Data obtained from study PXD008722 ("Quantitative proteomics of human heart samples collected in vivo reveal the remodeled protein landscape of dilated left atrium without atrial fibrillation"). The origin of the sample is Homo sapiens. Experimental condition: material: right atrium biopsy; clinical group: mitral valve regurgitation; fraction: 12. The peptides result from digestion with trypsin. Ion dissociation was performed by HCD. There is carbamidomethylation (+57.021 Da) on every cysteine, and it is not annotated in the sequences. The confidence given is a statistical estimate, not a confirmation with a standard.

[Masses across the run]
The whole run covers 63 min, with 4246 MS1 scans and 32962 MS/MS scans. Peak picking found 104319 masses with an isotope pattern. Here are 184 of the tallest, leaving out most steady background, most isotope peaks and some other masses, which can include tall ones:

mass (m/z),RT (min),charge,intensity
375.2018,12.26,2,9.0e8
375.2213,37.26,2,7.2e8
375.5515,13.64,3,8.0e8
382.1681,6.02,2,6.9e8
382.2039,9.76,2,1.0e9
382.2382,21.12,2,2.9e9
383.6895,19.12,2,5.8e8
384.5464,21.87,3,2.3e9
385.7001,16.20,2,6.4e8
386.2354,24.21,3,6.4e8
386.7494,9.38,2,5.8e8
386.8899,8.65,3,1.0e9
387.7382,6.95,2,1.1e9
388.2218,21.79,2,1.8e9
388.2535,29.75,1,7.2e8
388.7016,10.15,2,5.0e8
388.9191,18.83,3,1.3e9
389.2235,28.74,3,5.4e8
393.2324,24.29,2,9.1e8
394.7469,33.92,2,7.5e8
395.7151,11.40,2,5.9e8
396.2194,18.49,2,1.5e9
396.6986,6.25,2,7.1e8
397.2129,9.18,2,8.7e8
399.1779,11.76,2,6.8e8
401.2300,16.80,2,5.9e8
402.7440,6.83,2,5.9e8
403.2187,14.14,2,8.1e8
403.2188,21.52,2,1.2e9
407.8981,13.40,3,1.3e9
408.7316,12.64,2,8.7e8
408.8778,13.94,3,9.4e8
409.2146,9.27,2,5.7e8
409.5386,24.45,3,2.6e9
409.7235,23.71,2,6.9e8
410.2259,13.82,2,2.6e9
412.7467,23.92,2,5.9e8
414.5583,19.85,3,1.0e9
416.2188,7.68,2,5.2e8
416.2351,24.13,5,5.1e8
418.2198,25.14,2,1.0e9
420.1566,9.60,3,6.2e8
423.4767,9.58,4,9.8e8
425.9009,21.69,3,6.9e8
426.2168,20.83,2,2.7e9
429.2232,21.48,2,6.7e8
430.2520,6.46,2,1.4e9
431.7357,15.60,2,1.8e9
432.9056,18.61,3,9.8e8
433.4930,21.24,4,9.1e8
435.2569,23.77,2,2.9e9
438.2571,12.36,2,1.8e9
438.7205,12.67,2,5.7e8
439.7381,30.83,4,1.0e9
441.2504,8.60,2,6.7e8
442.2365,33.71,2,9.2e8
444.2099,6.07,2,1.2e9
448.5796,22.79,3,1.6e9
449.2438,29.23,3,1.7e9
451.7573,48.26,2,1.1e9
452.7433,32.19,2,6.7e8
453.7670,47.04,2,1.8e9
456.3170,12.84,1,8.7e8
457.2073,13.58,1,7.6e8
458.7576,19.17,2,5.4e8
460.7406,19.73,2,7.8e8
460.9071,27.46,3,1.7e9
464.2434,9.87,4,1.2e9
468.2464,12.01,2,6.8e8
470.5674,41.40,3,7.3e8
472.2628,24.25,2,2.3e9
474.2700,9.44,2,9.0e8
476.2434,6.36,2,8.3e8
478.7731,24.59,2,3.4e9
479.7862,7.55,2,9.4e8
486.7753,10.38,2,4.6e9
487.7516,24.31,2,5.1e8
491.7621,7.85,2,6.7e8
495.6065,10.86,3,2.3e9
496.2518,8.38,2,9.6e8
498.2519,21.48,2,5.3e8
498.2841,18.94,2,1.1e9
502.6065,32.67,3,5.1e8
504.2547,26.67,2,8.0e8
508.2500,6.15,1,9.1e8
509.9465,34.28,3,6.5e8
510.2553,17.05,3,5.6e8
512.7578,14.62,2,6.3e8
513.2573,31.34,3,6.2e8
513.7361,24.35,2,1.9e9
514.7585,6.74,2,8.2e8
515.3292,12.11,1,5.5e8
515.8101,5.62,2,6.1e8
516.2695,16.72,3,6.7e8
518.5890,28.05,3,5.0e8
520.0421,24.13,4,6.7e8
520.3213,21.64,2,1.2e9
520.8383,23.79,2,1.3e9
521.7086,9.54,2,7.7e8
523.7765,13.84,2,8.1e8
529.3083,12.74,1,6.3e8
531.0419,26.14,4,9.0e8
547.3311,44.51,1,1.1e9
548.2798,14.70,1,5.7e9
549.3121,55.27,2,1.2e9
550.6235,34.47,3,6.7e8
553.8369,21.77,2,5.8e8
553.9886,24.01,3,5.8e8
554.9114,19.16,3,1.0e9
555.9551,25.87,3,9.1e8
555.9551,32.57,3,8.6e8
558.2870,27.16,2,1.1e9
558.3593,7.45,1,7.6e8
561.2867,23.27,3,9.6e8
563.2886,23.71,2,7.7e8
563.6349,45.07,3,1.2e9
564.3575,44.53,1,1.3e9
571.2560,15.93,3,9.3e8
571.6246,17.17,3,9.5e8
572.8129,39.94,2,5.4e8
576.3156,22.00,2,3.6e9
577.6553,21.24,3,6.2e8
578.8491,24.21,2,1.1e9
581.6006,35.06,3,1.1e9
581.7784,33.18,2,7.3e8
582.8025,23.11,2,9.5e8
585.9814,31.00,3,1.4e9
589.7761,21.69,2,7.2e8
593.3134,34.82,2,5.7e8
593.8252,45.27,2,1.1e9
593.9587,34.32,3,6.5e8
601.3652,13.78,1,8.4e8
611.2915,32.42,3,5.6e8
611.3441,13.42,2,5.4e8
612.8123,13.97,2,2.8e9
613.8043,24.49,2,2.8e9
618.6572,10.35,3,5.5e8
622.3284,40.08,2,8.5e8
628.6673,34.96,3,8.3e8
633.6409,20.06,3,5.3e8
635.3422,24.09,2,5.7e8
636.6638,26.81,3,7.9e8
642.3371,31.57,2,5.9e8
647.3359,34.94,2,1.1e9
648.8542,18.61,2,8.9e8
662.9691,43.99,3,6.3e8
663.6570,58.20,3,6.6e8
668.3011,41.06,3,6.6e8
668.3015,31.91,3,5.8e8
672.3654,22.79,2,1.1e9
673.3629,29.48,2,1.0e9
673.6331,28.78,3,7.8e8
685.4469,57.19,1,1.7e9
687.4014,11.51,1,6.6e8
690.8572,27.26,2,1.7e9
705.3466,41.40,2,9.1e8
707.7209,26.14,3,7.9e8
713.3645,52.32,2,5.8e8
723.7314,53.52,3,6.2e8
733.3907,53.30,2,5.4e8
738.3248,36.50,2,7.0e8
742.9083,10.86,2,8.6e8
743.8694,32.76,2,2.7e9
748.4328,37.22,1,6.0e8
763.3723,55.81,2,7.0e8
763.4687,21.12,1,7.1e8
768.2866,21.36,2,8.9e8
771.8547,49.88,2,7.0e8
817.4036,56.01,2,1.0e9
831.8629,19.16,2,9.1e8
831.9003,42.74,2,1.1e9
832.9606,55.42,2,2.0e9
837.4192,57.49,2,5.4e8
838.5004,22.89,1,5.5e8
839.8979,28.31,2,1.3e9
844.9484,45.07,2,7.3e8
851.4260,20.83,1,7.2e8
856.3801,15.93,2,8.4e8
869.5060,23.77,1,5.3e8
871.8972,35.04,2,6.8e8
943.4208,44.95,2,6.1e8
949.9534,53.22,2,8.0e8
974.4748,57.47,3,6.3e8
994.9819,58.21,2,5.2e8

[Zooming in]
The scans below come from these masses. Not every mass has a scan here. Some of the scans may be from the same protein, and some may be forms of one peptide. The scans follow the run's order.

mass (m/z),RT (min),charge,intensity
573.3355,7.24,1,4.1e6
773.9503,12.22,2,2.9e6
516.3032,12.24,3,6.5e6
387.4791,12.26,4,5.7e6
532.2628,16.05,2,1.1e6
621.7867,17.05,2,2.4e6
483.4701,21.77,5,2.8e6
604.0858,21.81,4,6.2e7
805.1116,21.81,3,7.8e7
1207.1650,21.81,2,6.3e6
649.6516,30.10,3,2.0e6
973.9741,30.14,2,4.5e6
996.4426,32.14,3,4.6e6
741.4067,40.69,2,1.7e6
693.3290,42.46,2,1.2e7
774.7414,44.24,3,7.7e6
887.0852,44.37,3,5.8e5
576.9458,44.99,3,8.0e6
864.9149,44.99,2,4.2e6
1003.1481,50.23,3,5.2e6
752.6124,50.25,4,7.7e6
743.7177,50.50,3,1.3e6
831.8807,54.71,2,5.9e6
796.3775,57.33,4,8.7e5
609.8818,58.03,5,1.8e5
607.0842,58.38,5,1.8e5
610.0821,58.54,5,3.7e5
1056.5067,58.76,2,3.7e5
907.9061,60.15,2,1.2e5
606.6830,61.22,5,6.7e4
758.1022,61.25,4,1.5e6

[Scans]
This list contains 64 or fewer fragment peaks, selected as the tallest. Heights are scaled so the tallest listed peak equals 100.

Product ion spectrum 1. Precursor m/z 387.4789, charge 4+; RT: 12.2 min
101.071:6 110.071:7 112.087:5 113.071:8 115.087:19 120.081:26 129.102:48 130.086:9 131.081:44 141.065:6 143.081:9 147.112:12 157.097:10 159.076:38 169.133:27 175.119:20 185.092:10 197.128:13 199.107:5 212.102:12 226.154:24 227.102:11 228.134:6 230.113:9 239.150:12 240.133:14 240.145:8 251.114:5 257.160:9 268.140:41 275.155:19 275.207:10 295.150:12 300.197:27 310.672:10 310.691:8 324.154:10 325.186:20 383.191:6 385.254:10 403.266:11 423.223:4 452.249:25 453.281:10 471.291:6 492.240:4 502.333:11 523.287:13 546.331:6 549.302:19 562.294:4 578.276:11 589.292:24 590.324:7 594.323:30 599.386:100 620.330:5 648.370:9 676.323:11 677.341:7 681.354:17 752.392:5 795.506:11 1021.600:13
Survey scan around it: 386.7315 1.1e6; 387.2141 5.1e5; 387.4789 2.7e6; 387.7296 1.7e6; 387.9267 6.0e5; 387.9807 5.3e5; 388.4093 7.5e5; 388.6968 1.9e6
Interpreted peaks:
101.071: immonium Q
129.102: y1-H2O+
130.086: y1-NH3+
131.081: a2+
141.065: b2-H2O+
147.112: y1+
159.076: b2+
212.102: b3-H2O+
230.113: b3+
240.133: internal AAP
275.207: y2+
300.197: y5++
324.154: internal PEP
325.186: internal PVQ
385.254: y3-H2O+
403.266: y3+
423.223: internal PEPV
452.249: internal PKPE
453.281: internal PVQK
502.333: y4+
523.287: b11++
549.302: internal PKPEP
599.386: y5+
648.370: internal PKPEPV
752.392: b8+
795.506: y7+
1021.600: y9+
Sequence: ASAAPKPEPVPVQKK - 0.99
Source protein: a variant or close relative of PDZ and LIM domain protein 5 (PDLIM5, Q96HC4)

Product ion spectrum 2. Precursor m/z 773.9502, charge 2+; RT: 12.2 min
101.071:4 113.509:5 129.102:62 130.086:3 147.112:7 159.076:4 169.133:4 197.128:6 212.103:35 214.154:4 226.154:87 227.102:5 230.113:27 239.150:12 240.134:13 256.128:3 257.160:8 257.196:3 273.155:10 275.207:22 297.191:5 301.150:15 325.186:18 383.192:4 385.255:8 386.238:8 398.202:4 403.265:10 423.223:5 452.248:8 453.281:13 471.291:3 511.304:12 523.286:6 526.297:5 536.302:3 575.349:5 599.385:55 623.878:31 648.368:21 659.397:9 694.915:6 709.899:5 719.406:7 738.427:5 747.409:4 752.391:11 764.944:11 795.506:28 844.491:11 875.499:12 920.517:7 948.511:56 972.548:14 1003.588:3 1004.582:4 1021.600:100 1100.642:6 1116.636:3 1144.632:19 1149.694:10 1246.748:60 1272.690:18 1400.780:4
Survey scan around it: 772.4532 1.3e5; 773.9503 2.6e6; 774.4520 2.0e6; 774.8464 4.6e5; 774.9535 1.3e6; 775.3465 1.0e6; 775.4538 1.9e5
The same neutral mass as scan 1, at another charge and at about the same time. Shared peaks include scan 1's b8+, b11++, y1+, y2+, y3+, y5+, y7+ and y9+.
Interpreted peaks:
101.071: immonium Q
129.102: y1-H2O+
130.086: y1-NH3+
147.112: y1+
159.076: b2+
169.133: internal PV-CO
197.128: internal PV
212.103: b3-H2O+
226.154: internal PK
227.102: internal PE
230.113: b3+
240.134: internal AAP
257.160: internal QK
257.196: y2-H2O+
273.155: a4+
275.207: y2+
297.191: internal APK
301.150: b4+
325.186: internal PVQ
385.255: y3-H2O+
386.238: y3-NH3+
398.202: b5+
403.265: y3+
423.223: internal PEPV
452.248: internal PKPE
453.281: internal PVQK
511.304: y9++
523.286: b11++
526.297: b6+
575.349: y10++
599.385: y5+
623.878: y11++
648.368: internal PKPEPV
659.397: y12++
694.915: y13++
738.427: y14++
752.391: b8+
764.944: prec-H2O++
795.506: y7+
920.517: a10+
948.511: b10+
1003.588: y9-H2O+
1004.582: y9-NH3+
1021.600: y9+
1116.636: a12+
1144.632: b12+
1149.694: y10+
1246.748: y11+
1272.690: b13+
1400.780: b14+
Sequence: ASAAPKPEPVPVQKK - 0.99
Source protein: a variant or close relative of PDZ and LIM domain protein 5 (PDLIM5, Q96HC4)

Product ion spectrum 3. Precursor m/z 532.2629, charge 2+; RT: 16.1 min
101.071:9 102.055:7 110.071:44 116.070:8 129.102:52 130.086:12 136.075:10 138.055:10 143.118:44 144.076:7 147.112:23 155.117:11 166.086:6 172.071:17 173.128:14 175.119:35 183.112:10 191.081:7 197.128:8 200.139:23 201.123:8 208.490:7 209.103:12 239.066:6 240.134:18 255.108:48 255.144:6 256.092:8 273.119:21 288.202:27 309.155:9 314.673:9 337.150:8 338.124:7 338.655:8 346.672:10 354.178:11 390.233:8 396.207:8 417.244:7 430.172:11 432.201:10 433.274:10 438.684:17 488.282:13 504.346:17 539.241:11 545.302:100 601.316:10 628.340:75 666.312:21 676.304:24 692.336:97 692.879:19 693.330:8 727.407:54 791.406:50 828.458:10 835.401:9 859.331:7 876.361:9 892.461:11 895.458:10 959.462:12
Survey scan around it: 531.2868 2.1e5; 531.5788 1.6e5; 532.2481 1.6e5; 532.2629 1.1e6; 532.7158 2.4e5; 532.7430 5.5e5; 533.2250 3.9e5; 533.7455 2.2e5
Interpreted peaks:
102.055: immonium E
144.076: a2+
172.071: b2+
175.119: y1+
255.108: b3-H2O+
256.092: b3-NH3+
273.119: b3+
288.202: y2+
314.673: y6-CH4SO++
346.672: y6++
354.178: b4-H2O+
396.207: y7++
417.244: y3+
488.282: y4+
545.302: y5+
628.340: y6-CH4SO+
692.336: y6+
727.407: y7-CH4SO+
791.406: y7+
828.458: y8-CH4SO+
892.461: y8+
Sequence: NGTVM(+15.99)GAELR - 0.80; else NGTVM(+15.99)GAEIR - 0.15
Mass alone cannot separate the I and L versions.
Source protein: Myosin light chain 4 (MYL4, P12829) (or a close relative)

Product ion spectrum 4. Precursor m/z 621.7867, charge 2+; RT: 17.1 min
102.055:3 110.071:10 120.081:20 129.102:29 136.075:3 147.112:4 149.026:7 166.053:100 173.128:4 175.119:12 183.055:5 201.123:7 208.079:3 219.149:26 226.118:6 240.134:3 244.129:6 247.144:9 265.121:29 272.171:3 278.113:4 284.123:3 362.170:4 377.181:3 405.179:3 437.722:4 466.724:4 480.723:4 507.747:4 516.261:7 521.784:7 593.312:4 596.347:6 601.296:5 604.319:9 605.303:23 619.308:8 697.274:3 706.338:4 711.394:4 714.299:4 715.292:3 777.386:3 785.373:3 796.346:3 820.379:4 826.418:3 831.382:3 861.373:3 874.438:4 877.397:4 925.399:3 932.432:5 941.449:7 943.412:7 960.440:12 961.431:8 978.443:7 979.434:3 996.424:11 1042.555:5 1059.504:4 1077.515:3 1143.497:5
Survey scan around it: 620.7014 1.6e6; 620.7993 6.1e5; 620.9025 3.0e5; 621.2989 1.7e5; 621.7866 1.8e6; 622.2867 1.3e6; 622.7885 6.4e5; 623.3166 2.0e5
Interpreted peaks:
102.055: immonium E
120.081: immonium F
166.053: y1+
201.123: y2-CH4SO+
219.149: a2+
244.129: internal DK
247.144: b2+
265.121: y2+
362.170: b3+
405.179: y4-H2O+
480.723: b9-H2O++
601.296: b5-H2O+
619.308: b5+
706.338: b6+
820.379: b7+
877.397: b8+
932.432: y9-CH4SO+
960.440: b9-H2O+
961.431: b9-NH3+
978.443: b9+
996.424: y9+
1059.504: b10-H2O+
1077.515: b10+
1143.497: y10+
Sequence: VFDKESNGTVM(+15.99) - 0.99
Source protein: Myosin light chain 4 (MYL4, P12829)

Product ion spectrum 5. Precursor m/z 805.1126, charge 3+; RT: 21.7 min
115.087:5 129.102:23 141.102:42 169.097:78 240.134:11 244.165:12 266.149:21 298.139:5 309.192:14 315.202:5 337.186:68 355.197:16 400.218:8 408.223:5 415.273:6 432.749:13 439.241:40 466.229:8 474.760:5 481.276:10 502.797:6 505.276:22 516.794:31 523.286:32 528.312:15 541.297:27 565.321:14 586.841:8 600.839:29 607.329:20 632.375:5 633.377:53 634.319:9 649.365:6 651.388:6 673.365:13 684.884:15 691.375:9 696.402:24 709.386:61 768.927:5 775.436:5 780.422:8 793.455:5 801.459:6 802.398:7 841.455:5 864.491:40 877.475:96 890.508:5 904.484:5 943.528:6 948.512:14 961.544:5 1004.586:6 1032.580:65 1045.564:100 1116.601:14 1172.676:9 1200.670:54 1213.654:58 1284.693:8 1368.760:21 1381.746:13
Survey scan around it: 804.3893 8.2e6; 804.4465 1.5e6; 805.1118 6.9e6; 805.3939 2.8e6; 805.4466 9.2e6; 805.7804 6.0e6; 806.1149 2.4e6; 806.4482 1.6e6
Interpreted peaks:
129.102: y1-H2O+
141.102: internal PA-CO
169.097: internal PA
240.134: b2-H2O+
244.165: y2+
266.149: internal PAP
298.139: internal APE
315.202: y3+
337.186: internal PAPA
355.197: y7++
400.218: b4+
432.749: b9++
439.241: y9++
466.229: internal PAPEA
474.760: y10++
481.276: b10++
505.276: internal PAPAPA
516.794: b11++
523.286: y11++
528.312: b5+
541.297: y5+
565.321: b12++
600.839: b13++
607.329: y13++
649.365: b14++
684.884: b15++
691.375: y15++
696.402: b7+
709.386: y7+
768.927: b17++
780.422: y8+
793.455: b8+
864.491: b9+
877.475: y9+
948.512: y10+
961.544: b10+
1004.586: a11+
1032.580: b11+
1045.564: y11+
1116.601: y12+
1172.676: a13+
1200.670: b13+
1213.654: y13+
1284.693: y14+
1368.760: b15+
1381.746: y15+
Sequence: KEAAKPAPAPAPAPAPAPAPAPEAPK - 0.99
Source protein: Myosin light chain 4 (MYL4, P12829)

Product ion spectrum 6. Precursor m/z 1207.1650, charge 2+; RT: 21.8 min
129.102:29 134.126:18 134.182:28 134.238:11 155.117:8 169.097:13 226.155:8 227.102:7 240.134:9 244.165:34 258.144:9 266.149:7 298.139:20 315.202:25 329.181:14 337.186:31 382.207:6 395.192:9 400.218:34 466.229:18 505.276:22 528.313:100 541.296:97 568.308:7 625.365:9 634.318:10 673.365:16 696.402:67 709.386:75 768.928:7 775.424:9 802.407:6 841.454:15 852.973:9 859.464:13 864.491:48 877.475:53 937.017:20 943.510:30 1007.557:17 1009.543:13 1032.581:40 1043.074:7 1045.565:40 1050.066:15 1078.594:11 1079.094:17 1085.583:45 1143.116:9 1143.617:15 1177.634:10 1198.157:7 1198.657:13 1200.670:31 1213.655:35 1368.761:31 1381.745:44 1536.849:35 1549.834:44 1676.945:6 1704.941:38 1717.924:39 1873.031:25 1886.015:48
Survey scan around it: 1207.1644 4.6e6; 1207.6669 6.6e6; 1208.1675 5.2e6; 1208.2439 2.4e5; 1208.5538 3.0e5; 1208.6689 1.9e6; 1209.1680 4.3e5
The same neutral mass as scan 5, in a different charge state and at about the same time. Shared peaks include scan 5's y2+, y3+, y5+, y7+, y9+, y11+, y13+ and y15+.
Interpreted peaks:
129.102: y1-H2O+
169.097: internal PA
226.155: y2-H2O+
227.102: internal PE
240.134: b2-H2O+
244.165: y2+
258.144: b2+
266.149: internal PAP
298.139: internal APE
315.202: y3+
329.181: b3+
337.186: internal PAPA
382.207: b4-H2O+
395.192: internal PAPE
400.218: b4+
466.229: internal PAPEA
505.276: internal PAPAPA
528.313: b5+
541.296: y5+
625.365: b6+
696.402: b7+
709.386: y7+
768.928: b17++
775.424: y17++
852.973: b19++
859.464: y19++
864.491: b9+
877.475: y9+
937.017: b21++
943.510: y21++
1007.557: y22++
1032.581: b11+
1043.074: y23++
1045.565: y11+
1050.066: b23++
1078.594: y24++
1079.094: y24++ iso1
1085.583: b24++
1143.116: y25++
1143.617: y25++ iso1
1198.157: prec-H2O++
1198.657: prec-NH3++
1200.670: b13+
1213.655: y13+
1368.761: b15+
1381.745: y15+
1536.849: b17+
1549.834: y17+
1676.945: a19+
1704.941: b19+
1717.924: y19+
1873.031: b21+
1886.015: y21+
Sequence: KEAAKPAPAPAPAPAPAPAPAPEAPK - 0.99
Source protein: Myosin light chain 4 (MYL4, P12829)

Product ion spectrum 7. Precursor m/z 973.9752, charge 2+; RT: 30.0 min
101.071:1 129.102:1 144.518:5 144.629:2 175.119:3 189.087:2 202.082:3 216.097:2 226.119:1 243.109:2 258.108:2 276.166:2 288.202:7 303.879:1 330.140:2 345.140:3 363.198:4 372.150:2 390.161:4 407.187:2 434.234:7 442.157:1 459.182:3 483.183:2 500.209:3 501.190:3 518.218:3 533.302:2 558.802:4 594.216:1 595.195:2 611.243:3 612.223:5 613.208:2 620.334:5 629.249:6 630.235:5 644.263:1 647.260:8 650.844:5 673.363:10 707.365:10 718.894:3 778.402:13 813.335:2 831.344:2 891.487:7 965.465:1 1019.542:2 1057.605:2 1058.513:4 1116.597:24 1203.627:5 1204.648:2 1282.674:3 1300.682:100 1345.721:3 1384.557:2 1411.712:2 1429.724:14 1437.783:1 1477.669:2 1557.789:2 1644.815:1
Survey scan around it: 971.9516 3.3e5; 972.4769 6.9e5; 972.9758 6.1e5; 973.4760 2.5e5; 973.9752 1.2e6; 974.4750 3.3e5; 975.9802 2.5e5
Interpreted peaks:
101.071: immonium Q
175.119: y1+
189.087: b2+
202.082: internal SN
216.097: internal SQ
226.119: internal PQ
258.108: internal QE
276.166: y2+
330.140: internal NSQ
345.140: internal SQE
363.198: y3+
372.150: b4-H2O+
390.161: b4+
434.234: y4+
459.182: internal NSQE
500.209: b5-H2O+
501.190: b5-NH3+
518.218: b5+
533.302: y5+
558.802: y11++
620.334: y6+
629.249: b6-H2O+
630.235: b6-NH3+
647.260: b6+
650.844: y13++
707.365: y7+
778.402: y8+
813.335: b8-H2O+
831.344: b8+
891.487: y9+
965.465: prec-NH3++
1019.542: y10+
1116.597: y11+
1203.627: y12+
1282.674: y13-H2O+
1300.682: y13+
1411.712: y14-H2O+
1429.724: y14+
1557.789: y15+
1644.815: y16+
Sequence: TSNSQEPSPQLASSVASTR - 0.99
Source protein: a variant or close relative of PDZ and LIM domain protein 5 (PDLIM5, Q96HC4)

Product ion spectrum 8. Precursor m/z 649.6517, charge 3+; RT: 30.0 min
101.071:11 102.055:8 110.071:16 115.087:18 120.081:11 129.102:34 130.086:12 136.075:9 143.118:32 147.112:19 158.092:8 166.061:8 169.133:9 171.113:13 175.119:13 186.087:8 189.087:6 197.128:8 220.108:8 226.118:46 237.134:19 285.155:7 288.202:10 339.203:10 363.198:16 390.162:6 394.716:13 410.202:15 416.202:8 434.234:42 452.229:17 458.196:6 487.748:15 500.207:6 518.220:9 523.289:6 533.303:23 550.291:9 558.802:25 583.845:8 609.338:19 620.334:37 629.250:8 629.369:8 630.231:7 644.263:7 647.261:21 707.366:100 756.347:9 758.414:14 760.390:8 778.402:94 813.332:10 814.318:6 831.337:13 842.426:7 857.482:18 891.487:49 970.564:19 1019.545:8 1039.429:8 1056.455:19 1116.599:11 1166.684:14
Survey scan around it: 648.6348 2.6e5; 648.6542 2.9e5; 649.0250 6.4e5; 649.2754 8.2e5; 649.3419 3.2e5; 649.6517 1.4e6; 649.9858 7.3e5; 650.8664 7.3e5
Same neutral mass as scan 7, at another charge and at about the same time. The peaks in common include scan 7's y5+, y6+, y7+, y8+, y9+, y10+, y11+ and y11++.
Interpreted peaks:
101.071: immonium Q
102.055: immonium E
143.118: internal VA-CO
158.092: y1-NH3+
171.113: internal VA
175.119: y1+
189.087: b2+
226.118: internal PQ
339.203: internal PQL
363.198: y3+
390.162: b4+
410.202: internal PSPQ
434.234: y4+
500.207: b5-H2O+
518.220: b5+
523.289: internal PSPQL
533.303: y5+
550.291: y11-NH3++
558.802: y11++
620.334: y6+
629.250: b6-H2O+
630.231: b6-NH3+
647.261: b6+
707.366: y7+
760.390: y8-H2O+
778.402: y8+
813.332: b8-H2O+
814.318: b8-NH3+
891.487: y9+
1019.545: y10+
1039.429: b10-NH3+
1056.455: b10+
1116.599: y11+
Sequence: TSNSQEPSPQLASSVASTR - 0.99
Source protein: a variant or close relative of PDZ and LIM domain protein 5 (PDLIM5, Q96HC4)

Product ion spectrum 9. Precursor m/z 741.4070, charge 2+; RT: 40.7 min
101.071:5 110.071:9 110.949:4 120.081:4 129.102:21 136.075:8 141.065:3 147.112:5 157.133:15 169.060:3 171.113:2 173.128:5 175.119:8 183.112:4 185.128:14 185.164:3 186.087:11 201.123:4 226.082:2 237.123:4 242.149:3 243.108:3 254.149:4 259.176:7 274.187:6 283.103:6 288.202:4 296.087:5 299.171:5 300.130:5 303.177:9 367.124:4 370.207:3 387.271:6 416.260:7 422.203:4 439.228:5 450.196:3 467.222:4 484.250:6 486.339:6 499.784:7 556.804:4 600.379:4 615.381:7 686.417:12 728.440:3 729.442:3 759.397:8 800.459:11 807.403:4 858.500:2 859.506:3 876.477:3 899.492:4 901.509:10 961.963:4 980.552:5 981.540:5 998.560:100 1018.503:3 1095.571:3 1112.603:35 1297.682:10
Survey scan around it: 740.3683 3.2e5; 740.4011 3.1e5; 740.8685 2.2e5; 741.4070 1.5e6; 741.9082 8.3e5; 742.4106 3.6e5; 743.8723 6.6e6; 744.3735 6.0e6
Interpreted peaks:
101.071: immonium Q
157.133: a2+
171.113: internal LG
185.128: b2+
186.087: internal GQ
242.149: b3+
243.108: internal QN
274.187: y2+
299.171: internal LGQ
300.130: internal GQN
370.207: b4+
387.271: y3+
467.222: b5-NH3+
484.250: b5+
486.339: y4+
499.784: y9++
556.804: y10++
615.381: y5+
686.417: y6+
800.459: y7+
901.509: y8+
980.552: y9-H2O+
981.540: y9-NH3+
998.560: y9+
1095.571: y10-NH3+
1112.603: y10+
1297.682: y12+
Sequence: ALGQNPTNAEVLRV - 0.99
Source protein: Myosin light chain 4 (MYL4, P12829)

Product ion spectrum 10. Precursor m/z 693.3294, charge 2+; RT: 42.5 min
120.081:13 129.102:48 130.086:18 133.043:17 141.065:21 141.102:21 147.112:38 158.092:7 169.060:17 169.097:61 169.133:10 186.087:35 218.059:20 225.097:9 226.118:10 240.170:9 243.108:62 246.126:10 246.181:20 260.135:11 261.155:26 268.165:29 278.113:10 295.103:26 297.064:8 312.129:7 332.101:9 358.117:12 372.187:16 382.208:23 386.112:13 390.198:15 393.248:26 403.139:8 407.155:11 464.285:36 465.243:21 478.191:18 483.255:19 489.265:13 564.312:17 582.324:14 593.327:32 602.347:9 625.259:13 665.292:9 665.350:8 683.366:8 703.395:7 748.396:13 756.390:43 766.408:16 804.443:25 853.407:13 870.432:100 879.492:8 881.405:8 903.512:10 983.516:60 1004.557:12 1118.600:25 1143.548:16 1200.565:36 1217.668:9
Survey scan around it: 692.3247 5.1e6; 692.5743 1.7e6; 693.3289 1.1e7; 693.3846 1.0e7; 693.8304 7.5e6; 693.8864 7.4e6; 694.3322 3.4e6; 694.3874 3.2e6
Interpreted peaks:
120.081: immonium F
129.102: y1-H2O+
130.086: y1-NH3+
133.043: immonium C(cam)
147.112: y1+
158.092: a2+
169.060: b2-NH3+
186.087: b2+
218.059: internal GC
225.097: b3-H2O+
243.108: b3+
246.181: y2+
278.113: internal NY
332.101: internal NGC
386.112: b4-NH3+
393.248: y3+
403.139: b4+
407.155: internal NYE
464.285: y4+
478.191: internal NYEA
483.255: y8-H2O++
593.327: y5+
756.390: y6+
853.407: y7-NH3+
870.432: y7+
983.516: y8+
1143.548: y9+
1200.565: y10+
Sequence: ANGCINYEAFVK - 0.99
Source protein: Myosin light chain 4 (MYL4, P12829)

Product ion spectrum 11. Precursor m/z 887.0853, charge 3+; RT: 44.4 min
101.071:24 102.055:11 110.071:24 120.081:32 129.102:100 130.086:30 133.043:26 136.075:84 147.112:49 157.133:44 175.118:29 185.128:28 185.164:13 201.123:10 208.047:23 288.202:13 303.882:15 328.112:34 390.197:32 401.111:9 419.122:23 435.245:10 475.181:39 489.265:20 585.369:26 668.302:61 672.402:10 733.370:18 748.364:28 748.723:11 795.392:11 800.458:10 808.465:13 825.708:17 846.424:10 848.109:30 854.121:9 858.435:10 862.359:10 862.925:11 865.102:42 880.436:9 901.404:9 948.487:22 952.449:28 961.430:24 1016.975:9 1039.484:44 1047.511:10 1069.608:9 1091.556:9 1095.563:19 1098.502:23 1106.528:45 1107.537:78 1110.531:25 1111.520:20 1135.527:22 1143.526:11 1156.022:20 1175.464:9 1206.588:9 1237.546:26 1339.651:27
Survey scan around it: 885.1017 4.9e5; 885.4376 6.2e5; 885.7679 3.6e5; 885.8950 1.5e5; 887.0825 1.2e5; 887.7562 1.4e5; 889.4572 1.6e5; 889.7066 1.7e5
Interpreted peaks:
101.071: immonium Q
102.055: immonium E
110.071: immonium H
120.081: immonium F
129.102: y1-H2O+
130.086: y1-NH3+
136.075: immonium Y
147.112: y1+
157.133: a2+
185.128: b2+
733.370: y7+
795.392: y14++
952.449: y17++
1016.975: y18++
1095.563: y10+
1098.502: y19++
1156.022: y20++
1237.546: y21++
Sequence: ALYDYEGQEHDELSFKAGDELTK at M+1 - 0.90
Source protein: Protein kinase C and casein kinase substrate in neurons protein 2 (PACSIN2, Q9UNF0)

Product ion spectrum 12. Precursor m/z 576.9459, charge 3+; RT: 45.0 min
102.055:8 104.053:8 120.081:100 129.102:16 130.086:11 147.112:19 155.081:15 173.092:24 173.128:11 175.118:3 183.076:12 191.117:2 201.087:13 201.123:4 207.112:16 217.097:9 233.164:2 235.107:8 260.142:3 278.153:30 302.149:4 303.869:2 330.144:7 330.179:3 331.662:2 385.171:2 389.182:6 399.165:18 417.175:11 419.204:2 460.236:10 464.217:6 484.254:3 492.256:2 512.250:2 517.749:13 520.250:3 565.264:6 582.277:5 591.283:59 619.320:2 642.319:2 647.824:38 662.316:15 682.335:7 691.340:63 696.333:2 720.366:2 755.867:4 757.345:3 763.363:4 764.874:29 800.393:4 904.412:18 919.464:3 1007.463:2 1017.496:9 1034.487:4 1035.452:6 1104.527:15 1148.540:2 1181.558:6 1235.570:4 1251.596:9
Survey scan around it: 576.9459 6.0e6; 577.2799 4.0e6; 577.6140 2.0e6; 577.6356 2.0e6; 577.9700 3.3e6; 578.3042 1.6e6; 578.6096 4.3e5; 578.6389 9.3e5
Interpreted peaks:
102.055: a1+
104.053: immonium M
120.081: immonium F
129.102: y1-H2O+
130.086: y1-NH3+
147.112: y1+
173.092: a2+
173.128: internal SL-CO
183.076: b2-H2O+
201.087: b2+
201.123: internal SL
207.112: internal FS-CO
217.097: internal FS-H2O
235.107: internal FS
260.142: y2-H2O+
278.153: y2+
330.144: b3-H2O+
331.662: y6++
385.171: internal PTGE
389.182: y3-H2O+
417.175: b4-H2O+
419.204: internal FDR
460.236: y8++
464.217: y4+
517.749: y9++
520.250: internal FDRT
565.264: y5+
582.277: y10-H2O++
591.283: y10++
647.824: y11++
662.316: y6+
682.335: y12-H2O++
691.340: y12++
755.867: y13-H2O++
763.363: y7+
764.874: y13++
800.393: y14++
919.464: y8+
1034.487: y9+
1181.558: y10+
Sequence: EAFSLFDRTPTGEMK - 0.99
Source protein: Myosin light chain 4 (MYL4, P12829)

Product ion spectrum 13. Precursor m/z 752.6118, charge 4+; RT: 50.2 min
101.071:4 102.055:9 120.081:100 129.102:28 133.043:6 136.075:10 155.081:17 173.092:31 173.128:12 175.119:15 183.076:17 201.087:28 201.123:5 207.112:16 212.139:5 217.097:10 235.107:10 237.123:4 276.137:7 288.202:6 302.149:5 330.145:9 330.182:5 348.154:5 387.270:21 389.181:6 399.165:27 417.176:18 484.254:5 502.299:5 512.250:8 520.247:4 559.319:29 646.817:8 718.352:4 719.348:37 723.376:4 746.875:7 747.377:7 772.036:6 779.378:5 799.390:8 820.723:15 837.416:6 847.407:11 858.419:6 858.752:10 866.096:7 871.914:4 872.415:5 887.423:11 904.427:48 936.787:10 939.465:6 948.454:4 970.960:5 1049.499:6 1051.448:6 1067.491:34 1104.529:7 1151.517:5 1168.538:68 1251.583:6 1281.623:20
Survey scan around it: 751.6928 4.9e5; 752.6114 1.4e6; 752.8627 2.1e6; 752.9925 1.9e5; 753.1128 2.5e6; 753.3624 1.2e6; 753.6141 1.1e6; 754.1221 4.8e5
Interpreted peaks:
101.071: immonium Q
102.055: a1+
120.081: immonium F
133.043: immonium C(cam)
136.075: immonium Y
173.092: a2+
173.128: internal SL-CO
175.119: y1+
183.076: b2-H2O+
201.087: b2+
201.123: internal SL
207.112: internal FS-CO
217.097: internal FS-H2O
235.107: internal FS
276.137: internal M(+15.99)K
288.202: y2+
330.145: b3-H2O+
348.154: b3+
387.270: y3+
417.176: b4-H2O+
502.299: y4+
520.247: internal FDRT
559.319: y5+
719.348: y6+
820.723: y21+++
847.407: y7+
858.419: y22+++
858.752: y22+++ iso1
871.914: y15++
872.415: y15++ iso1
887.423: y23+++
904.427: y8+
948.454: b8-H2O+
1049.499: b9-H2O+
1067.491: y9+
1151.517: y10-NH3+
1168.538: y10+
1281.623: y11+
Sequence: EAFSLFDRTPTGEM(+15.99)KITYGQCGDVLR - 0.99
Source protein: Myosin light chain 4 (MYL4, P12829)

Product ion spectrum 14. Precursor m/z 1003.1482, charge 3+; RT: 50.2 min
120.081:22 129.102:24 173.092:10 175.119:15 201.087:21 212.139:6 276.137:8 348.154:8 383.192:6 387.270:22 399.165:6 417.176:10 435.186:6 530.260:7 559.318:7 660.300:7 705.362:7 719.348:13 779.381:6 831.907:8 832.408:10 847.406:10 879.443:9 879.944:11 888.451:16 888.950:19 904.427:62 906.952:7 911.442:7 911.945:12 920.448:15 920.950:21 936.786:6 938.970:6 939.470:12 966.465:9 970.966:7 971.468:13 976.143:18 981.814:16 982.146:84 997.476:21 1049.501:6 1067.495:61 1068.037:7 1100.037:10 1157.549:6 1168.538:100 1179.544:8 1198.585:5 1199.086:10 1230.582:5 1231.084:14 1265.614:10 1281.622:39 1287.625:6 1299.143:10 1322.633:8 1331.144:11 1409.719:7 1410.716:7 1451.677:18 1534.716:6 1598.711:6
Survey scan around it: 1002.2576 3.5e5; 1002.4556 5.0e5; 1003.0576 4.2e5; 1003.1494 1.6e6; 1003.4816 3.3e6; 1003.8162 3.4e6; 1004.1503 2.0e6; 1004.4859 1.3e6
The same neutral mass as scan 13, in a different charge state and at about the same time. Recurring here: scan 13's y1+, y3+, y5+, y6+, y7+, y8+, y10+ and y11+.
Interpreted peaks:
120.081: immonium F
173.092: a2+
175.119: y1+
201.087: b2+
276.137: internal M(+15.99)K
348.154: b3+
387.270: y3+
417.176: b4-H2O+
435.186: b4+
530.260: b5-H2O+
559.318: y5+
660.300: internal PTGEM(+15.99)K
705.362: y12++
719.348: y6+
847.406: y7+
904.427: y8+
911.442: b16-H2O++
911.945: b16-H2O++ iso1
920.448: b16++
920.950: b16++ iso1
966.465: b8+
970.966: b17++
971.468: b17++ iso1
981.814: prec-CH4SO+++
997.476: prec-NH3+++
1049.501: b9-H2O+
1168.538: y10+
1198.585: y21-CH4SO++
1199.086: y21-CH4SO++ iso1
1230.582: y21++
1231.084: y21++ iso1
1265.614: b11+
1281.622: y11+
1322.633: b12+
1409.719: y12+
1410.716: y12+ iso1
1451.677: b13+
1534.716: b14-CH4SO+
1598.711: b14+
Sequence: EAFSLFDRTPTGEM(+15.99)KITYGQCGDVLR - 0.99
Source protein: Myosin light chain 4 (MYL4, P12829)

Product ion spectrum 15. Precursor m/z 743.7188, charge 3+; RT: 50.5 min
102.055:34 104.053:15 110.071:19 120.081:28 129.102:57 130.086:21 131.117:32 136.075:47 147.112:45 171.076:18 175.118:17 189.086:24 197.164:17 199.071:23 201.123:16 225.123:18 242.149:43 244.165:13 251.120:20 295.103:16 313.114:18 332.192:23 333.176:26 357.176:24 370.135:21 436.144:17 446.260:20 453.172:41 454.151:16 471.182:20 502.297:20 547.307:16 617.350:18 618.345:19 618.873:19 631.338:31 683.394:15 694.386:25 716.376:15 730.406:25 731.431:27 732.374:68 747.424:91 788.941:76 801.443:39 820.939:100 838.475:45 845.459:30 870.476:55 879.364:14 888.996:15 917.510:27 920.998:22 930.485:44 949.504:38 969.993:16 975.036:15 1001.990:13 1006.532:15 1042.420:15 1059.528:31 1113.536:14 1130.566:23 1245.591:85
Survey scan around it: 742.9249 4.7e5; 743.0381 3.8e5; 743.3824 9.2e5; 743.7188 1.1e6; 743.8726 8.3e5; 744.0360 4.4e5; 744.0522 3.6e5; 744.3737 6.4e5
Interpreted peaks:
102.055: a1+
104.053: immonium M
110.071: immonium H
129.102: y1-H2O+
130.086: y1-NH3+
147.112: y1+
189.086: a2+
199.071: b2-H2O+
313.114: b3-H2O+
333.176: y3+
370.135: b4-H2O+
446.260: y4+
471.182: b5-H2O+
547.307: y5+
618.345: y6+
618.873: y11++
683.394: y12++
731.431: y7+
747.424: y14++
788.941: y15-CH4SO++
820.939: y15++
838.475: y16-CH4SO++
870.476: y16++
888.996: y17-CH4SO++
917.510: y18-CH4SO++
920.998: y17++
949.504: y18++
1006.532: y19++
Sequence: ESNGTVM(+15.99)GAELRHVLATLGEK at M+1 - 0.99
Source protein: Myosin light chain 4 (MYL4, P12829)

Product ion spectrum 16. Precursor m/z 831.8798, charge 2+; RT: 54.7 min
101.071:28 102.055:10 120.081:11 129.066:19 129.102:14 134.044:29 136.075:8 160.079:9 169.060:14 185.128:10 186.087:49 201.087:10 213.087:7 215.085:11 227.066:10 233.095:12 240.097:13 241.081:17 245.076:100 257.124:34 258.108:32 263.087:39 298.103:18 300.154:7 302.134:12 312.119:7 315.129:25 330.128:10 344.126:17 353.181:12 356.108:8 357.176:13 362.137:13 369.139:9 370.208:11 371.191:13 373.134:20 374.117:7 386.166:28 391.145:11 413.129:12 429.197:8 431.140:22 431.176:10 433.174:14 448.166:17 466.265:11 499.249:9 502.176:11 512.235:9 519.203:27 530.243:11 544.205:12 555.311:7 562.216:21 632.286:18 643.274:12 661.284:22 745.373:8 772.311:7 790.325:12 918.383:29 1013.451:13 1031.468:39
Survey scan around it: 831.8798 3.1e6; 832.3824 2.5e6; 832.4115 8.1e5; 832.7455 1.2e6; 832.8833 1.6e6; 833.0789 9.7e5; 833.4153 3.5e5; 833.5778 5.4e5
Interpreted peaks:
101.071: immonium Q
102.055: immonium E
129.066: internal AG
134.044: y1+
185.128: internal LA
186.087: internal GQ
201.087: internal EA
215.085: b2-H2O+
233.095: b2+
240.097: internal EQ-H2O
245.076: y2-H2O+
257.124: internal AGQ
258.108: internal EQ
263.087: y2+
300.154: internal AEV
302.134: internal TEA
312.119: internal EAE-H2O
315.129: internal GQE
330.128: internal EAE
344.126: b3-H2O+
353.181: internal EQL-H2O
357.176: internal VEQ
362.137: b3+
370.208: internal LAGQ
371.191: internal EQL
373.134: y3-H2O+
374.117: y3-NH3+
386.166: internal AGQE
391.145: y3+
429.197: internal EAEV
431.140: y4-NH3+
431.176: internal TEAE
433.174: b4+
448.166: y4+
502.176: y5-NH3+
519.203: y5+
544.205: b5-H2O+
562.216: b5+
632.286: y6+
643.274: b6-H2O+
661.284: b6+
745.373: y7+
772.311: b7-H2O+
790.325: b7+
918.383: b8+
1013.451: b9-H2O+
1031.468: b9+
Sequence: MTEAEVEQLLAGQED - 0.99
Source protein: Myosin light chain 4 (MYL4, P12829)

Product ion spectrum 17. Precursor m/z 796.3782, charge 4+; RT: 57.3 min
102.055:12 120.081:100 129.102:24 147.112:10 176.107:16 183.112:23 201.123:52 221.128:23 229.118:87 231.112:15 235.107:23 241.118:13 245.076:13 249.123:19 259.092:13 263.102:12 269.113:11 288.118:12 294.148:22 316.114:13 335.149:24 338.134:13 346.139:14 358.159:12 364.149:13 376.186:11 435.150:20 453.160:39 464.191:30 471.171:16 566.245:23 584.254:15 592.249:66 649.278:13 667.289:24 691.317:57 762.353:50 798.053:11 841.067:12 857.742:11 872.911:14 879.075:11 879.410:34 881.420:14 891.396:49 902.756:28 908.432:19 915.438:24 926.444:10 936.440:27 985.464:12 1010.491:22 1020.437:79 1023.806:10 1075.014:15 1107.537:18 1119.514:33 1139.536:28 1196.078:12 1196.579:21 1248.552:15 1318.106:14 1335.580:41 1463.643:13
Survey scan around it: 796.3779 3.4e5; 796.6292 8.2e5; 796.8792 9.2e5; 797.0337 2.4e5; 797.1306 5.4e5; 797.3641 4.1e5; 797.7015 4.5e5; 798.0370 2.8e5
Interpreted peaks:
102.055: immonium E
120.081: immonium F
129.102: y1-H2O+
147.112: y1+
201.123: a2+
229.118: b2+
288.118: internal TAD
294.148: y2+
346.139: internal DFT-H2O
364.149: internal DFT
376.186: b3+
435.150: internal TGEM(+15.99)
872.911: y15++
936.440: b16++
1010.491: y17++
1075.014: y18++
1107.537: y19-CH4SO++
1139.536: y19++
1196.078: y20++
1196.579: y20++ iso1
Sequence: IDFTADQIEEFKEAFSLFDRTPTGEM(+15.99)K at M+1 - 0.45; else IDFTADQ(+0.98)IEEFKEAFSLFDRTPTGEM(+15.99)K - 0.40
A deamidated peptide is hard to tell from a heavier isotope of the unmodified one.
Source protein: Myosin light chain 4 (MYL4, P12829)

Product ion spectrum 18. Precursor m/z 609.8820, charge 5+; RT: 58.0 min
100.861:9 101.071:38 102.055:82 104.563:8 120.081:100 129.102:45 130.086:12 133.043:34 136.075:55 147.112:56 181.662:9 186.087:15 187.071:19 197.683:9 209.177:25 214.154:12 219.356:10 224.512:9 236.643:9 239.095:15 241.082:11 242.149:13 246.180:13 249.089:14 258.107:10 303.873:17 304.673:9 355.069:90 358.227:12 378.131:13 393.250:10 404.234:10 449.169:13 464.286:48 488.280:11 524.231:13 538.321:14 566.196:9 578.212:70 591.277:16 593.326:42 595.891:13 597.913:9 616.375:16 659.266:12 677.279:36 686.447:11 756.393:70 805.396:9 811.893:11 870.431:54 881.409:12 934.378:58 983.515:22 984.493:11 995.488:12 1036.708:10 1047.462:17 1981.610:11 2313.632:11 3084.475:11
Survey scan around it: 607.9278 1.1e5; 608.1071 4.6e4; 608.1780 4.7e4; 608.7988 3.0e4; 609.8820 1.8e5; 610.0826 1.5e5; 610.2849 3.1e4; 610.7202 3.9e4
Relative to scan 10, the neutral mass is about 1659.73 Da heavier. The peaks in common include that scan's y1+, y2+, y3+, y4+, y5+, y6+, y7+ and y8+.
Interpreted peaks:
101.071: immonium Q
102.055: immonium E
120.081: immonium F
129.102: y1-H2O+
130.086: y1-NH3+
133.043: immonium C(cam)
136.075: immonium Y
147.112: y1+
186.087: internal GQ
187.071: internal DA
214.154: internal QL-CO
242.149: internal QL
246.180: y2+
249.089: b2+
258.107: internal EQ
378.131: b3+
393.250: y3+
449.169: b4+
464.286: y4+
578.212: b5+
593.326: y5+
659.266: b6-H2O+
677.279: b6+
756.393: y6+
870.431: y7+
934.378: b8+
983.515: y8+
1047.462: b9+
Sequence: M(+15.99)TEAEVEQLLAGQEDANGCINYEAFVK - 0.99
Source protein: Myosin light chain 4 (MYL4, P12829)

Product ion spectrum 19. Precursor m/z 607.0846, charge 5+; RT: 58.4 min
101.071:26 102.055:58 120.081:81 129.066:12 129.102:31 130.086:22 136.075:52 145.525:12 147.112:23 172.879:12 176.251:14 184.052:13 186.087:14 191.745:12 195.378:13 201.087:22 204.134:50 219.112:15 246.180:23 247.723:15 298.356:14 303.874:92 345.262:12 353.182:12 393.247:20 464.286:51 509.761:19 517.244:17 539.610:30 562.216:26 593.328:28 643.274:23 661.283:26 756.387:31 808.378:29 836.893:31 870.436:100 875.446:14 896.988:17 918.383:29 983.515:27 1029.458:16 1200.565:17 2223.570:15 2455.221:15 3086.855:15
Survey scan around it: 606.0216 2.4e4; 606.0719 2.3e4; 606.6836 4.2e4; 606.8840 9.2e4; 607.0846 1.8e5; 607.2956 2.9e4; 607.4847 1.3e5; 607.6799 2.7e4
Interpreted peaks:
101.071: immonium Q
102.055: immonium E
120.081: immonium F
129.066: internal AG
129.102: y1-H2O+
130.086: y1-NH3+
136.075: immonium Y
147.112: y1+
186.087: internal GQ
201.087: internal EA
219.112: internal AF
246.180: y2+
393.247: y3+
464.286: y4+
562.216: b5+
593.328: y5+
643.274: b6-H2O+
661.283: b6+
756.387: y6+
870.436: y7+
918.383: b8+
983.515: y8+
1200.565: y10+
Sequence: MTEAEVEQLLAGQEDANGCINYEAFVK at M+2 - 0.90
Source protein: Myosin light chain 4 (MYL4, P12829)

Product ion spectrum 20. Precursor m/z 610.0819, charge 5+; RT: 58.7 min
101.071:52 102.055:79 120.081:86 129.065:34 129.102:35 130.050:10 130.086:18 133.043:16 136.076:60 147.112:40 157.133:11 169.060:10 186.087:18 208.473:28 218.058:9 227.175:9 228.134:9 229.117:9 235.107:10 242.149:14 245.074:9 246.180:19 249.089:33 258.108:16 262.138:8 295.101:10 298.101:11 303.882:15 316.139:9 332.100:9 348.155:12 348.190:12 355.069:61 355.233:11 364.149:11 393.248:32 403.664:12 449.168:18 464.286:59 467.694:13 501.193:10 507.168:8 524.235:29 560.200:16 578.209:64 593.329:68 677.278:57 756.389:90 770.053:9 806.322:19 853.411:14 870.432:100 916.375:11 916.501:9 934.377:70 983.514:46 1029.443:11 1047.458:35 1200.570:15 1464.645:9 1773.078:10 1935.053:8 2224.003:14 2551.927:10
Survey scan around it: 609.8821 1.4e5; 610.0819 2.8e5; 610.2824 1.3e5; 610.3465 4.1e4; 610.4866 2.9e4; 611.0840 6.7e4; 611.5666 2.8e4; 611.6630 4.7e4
Interpreted peaks:
101.071: immonium Q
102.055: immonium E
120.081: immonium F
129.065: internal AG
129.102: y1-H2O+
130.086: y1-NH3+
133.043: immonium C(cam)
136.076: immonium Y
147.112: y1+
186.087: internal GQ
218.058: internal GC
227.175: internal LL
228.134: internal IN
229.117: internal EV
242.149: internal QL
245.074: internal ED
246.180: y2+
249.089: b2+
258.108: internal EQ
332.100: internal NGC
348.155: internal EAF
355.233: internal QLL
364.149: internal YEA
393.248: y3+
449.168: b4+
464.286: y4+
560.200: b5-H2O+
578.209: b5+
593.329: y5+
677.278: b6+
756.389: y6+
806.322: b7+
853.411: y7-NH3+
870.432: y7+
916.375: b8-H2O+
934.377: b8+
983.514: y8+
1029.443: b9-H2O+
1047.458: b9+
1200.570: y10+
Sequence: M(+15.99)TEAEVEQLLAGQEDANGCINYEAFVK at M+1 - 0.95
Source protein: Myosin light chain 4 (MYL4, P12829)

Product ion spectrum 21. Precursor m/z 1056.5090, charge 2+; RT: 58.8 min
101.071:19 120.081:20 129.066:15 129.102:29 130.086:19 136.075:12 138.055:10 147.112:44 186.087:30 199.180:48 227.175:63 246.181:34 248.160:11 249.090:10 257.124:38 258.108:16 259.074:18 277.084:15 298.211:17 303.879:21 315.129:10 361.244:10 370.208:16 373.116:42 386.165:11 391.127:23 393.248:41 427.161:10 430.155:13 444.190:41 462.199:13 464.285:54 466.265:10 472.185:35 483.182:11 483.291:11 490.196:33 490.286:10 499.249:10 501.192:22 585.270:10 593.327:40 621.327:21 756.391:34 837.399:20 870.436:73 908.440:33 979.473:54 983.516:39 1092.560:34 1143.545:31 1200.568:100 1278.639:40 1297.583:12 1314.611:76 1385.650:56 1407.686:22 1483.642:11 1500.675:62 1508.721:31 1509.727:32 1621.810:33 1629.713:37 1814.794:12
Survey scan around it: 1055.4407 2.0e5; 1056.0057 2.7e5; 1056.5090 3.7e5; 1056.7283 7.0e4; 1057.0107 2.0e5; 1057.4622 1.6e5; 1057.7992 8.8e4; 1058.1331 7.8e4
Compared with scan 10, this peptide measures about 726.36 Da heavier. The peaks in common include that scan's y3+, y4+, y5+, y6+, y7+, y8+, y9+ and y10+.
Interpreted peaks:
101.071: immonium Q
120.081: immonium F
129.066: internal AG
129.102: y1-H2O+
130.086: y1-NH3+
136.075: immonium Y
147.112: y1+
186.087: internal GQ
199.180: a2+
227.175: b2+
246.181: y2+
257.124: internal AGQ
258.108: internal QE
298.211: b3+
315.129: internal GQE
370.208: internal LAGQ
386.165: internal AGQE
393.248: y3+
430.155: internal GQED
464.285: y4+
466.265: b5-NH3+
483.291: b5+
593.327: y5+
756.391: y6+
870.436: y7+
983.516: y8+
1143.545: y9+
1200.568: y10+
1297.583: y11-NH3+
1314.611: y11+
1385.650: y12+
1483.642: y13-NH3+
1500.675: y13+
1629.713: y14+
1814.794: y16+
Sequence: LLAGQEDANGCINYEAFVK - 0.99
Source protein: Myosin light chain 4 (MYL4, P12829)

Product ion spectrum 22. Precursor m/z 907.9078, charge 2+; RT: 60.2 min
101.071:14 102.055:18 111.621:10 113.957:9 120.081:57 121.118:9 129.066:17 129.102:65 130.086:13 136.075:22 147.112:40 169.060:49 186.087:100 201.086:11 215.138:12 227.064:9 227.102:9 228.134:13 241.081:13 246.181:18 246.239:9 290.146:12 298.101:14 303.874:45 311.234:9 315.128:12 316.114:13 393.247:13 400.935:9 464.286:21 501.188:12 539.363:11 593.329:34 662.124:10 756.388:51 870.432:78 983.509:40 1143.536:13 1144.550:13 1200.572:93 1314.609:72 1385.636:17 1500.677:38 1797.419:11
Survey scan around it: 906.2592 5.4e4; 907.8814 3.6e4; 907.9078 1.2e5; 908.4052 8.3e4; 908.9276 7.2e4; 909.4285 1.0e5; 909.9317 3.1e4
Compared with scan 21, this peptide measures about 297.20 Da lighter. Recurring here: scan 21's y6+, y7+, y8+, y9+, y10+, y11+, y12+ and y13+. Moved by the same mass: that scan's b5+ to 186.087 (b2+ here).
Interpreted peaks:
101.071: immonium Q
102.055: immonium E
120.081: immonium F
129.102: y1-H2O+
130.086: y1-NH3+
136.075: immonium Y
147.112: y1+
169.060: b2-NH3+
186.087: b2+
201.086: internal EA
228.134: internal IN
246.181: y2+
298.101: b3-NH3+
315.128: b3+
316.114: internal EDA
393.247: y3+
464.286: y4+
501.188: b5+
593.329: y5+
756.388: y6+
870.432: y7+
983.509: y8+
1143.536: y9+
1200.572: y10+
1314.609: y11+
1385.636: y12+
1500.677: y13+
Sequence: GQEDANGCINYEAFVK - 0.99
Source protein: Myosin light chain 4 (MYL4, P12829)

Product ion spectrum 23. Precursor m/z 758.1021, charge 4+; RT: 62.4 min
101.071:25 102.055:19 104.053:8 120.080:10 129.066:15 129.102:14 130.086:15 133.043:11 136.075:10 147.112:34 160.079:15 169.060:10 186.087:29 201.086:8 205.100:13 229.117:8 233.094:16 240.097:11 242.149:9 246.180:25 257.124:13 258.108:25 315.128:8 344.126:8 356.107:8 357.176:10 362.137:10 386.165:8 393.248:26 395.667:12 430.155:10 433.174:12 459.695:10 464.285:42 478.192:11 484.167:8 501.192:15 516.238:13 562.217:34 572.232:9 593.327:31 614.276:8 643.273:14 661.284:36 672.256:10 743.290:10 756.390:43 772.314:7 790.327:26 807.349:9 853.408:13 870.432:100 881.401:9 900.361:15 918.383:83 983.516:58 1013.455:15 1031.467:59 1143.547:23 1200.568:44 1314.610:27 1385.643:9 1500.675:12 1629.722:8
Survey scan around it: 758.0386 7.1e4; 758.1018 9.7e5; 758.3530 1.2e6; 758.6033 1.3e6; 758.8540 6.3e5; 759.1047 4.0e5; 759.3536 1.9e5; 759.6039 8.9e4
Against scan 18, the neutral mass is about 15.99 Da lighter. The peaks in common include scan 18's y1+, y2+, y3+, y4+, y5+, y6+, y7+ and y8+. Shifted by that mass: that scan's b2+ to 233.094, b3+ to 362.137, b4+ to 433.174, b5+ to 562.217, b6+ to 661.284.
Interpreted peaks:
101.071: immonium Q
102.055: immonium E
104.053: immonium M
120.080: immonium F
129.066: internal AG
129.102: y1-H2O+
130.086: y1-NH3+
133.043: immonium C(cam)
136.075: immonium Y
147.112: y1+
186.087: internal GQ
201.086: internal EA
205.100: a2+
229.117: internal EV
233.094: b2+
240.097: internal EQ-H2O
242.149: internal QL
246.180: y2+
257.124: internal AGQ
258.108: internal EQ
315.128: internal GQE
344.126: b3-H2O+
357.176: internal VEQ
362.137: b3+
386.165: internal AGQE
393.248: y3+
430.155: internal GQED
433.174: b4+
464.285: y4+
478.192: internal NYEA
562.217: b5+
593.327: y5+
643.273: b6-H2O+
661.284: b6+
756.390: y6+
772.314: b7-H2O+
790.327: b7+
853.408: y7-NH3+
870.432: y7+
918.383: b8+
983.516: y8+
1013.455: b9-H2O+
1031.467: b9+
1143.547: y9+
1200.568: y10+
1314.610: y11+
1385.643: y12+
1500.675: y13+
1629.722: y14+
Sequence: MTEAEVEQLLAGQEDANGCINYEAFVK - 0.99
Source protein: Myosin light chain 4 (MYL4, P12829)

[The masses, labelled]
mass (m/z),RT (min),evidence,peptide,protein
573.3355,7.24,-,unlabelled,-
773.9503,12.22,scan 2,ASAAPKPEPVPVQKK,a variant or close relative of PDLIM5
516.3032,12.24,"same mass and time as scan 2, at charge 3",ASAAPKPEPVPVQKK,a variant or close relative of PDLIM5
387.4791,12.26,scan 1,ASAAPKPEPVPVQKK,a variant or close relative of PDLIM5
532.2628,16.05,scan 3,NGTVM(+15.99)GAELR (I or L uncertain),MYL4 (or a close relative)
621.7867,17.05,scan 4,VFDKESNGTVM(+15.99),MYL4
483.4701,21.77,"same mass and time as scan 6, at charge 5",KEAAKPAPAPAPAPAPAPAPAPEAPK,MYL4
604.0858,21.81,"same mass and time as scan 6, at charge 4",KEAAKPAPAPAPAPAPAPAPAPEAPK,MYL4
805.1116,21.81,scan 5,KEAAKPAPAPAPAPAPAPAPAPEAPK,MYL4
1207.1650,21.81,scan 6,KEAAKPAPAPAPAPAPAPAPAPEAPK,MYL4
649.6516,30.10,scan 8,TSNSQEPSPQLASSVASTR,a variant or close relative of PDLIM5
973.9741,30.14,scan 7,TSNSQEPSPQLASSVASTR,a variant or close relative of PDLIM5
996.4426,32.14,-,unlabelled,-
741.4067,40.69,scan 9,ALGQNPTNAEVLRV,MYL4
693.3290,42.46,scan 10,ANGCINYEAFVK,MYL4
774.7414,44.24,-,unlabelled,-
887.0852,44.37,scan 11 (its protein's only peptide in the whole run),ALYDYEGQEHDELSFKAGDELTK at M+1,PACSIN2 (rests on one peptide)
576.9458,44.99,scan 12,EAFSLFDRTPTGEMK,MYL4
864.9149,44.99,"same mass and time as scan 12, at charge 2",EAFSLFDRTPTGEMK,MYL4
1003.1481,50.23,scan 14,EAFSLFDRTPTGEM(+15.99)KITYGQCGDVLR,MYL4
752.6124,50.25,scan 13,EAFSLFDRTPTGEM(+15.99)KITYGQCGDVLR,MYL4
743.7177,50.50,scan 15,ESNGTVM(+15.99)GAELRHVLATLGEK at M+1,MYL4
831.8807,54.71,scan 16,MTEAEVEQLLAGQED,MYL4
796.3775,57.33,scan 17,IDFTADQIEEFKEAFSLFDRTPTGEM(+15.99)K at M+1 (uncertain),MYL4
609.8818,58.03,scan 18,M(+15.99)TEAEVEQLLAGQEDANGCINYEAFVK,MYL4
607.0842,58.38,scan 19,MTEAEVEQLLAGQEDANGCINYEAFVK at M+2,MYL4
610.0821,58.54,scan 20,M(+15.99)TEAEVEQLLAGQEDANGCINYEAFVK at M+1,MYL4
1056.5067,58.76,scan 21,LLAGQEDANGCINYEAFVK,MYL4
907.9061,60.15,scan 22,GQEDANGCINYEAFVK,MYL4
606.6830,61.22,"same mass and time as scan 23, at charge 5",MTEAEVEQLLAGQEDANGCINYEAFVK,MYL4
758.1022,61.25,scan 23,MTEAEVEQLLAGQEDANGCINYEAFVK,MYL4

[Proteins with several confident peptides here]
- Scans 1, 2, 7 and 8: 2 peptides of PDZ and LIM domain protein 5 (PDLIM5, Q96HC4) or of its close relatives.
- Scans 3, 4, 5, 6, 9, 10, 12, 13, 14, 15, 16, 17, 18, 19, 20, 21, 22 and 23: 13 peptides of Myosin light chain 4 (MYL4, P12829). These scans cover residues 10-35, 46-97 and 141-192 of its 197 residues. 1 of the peptides could also come from a close relative.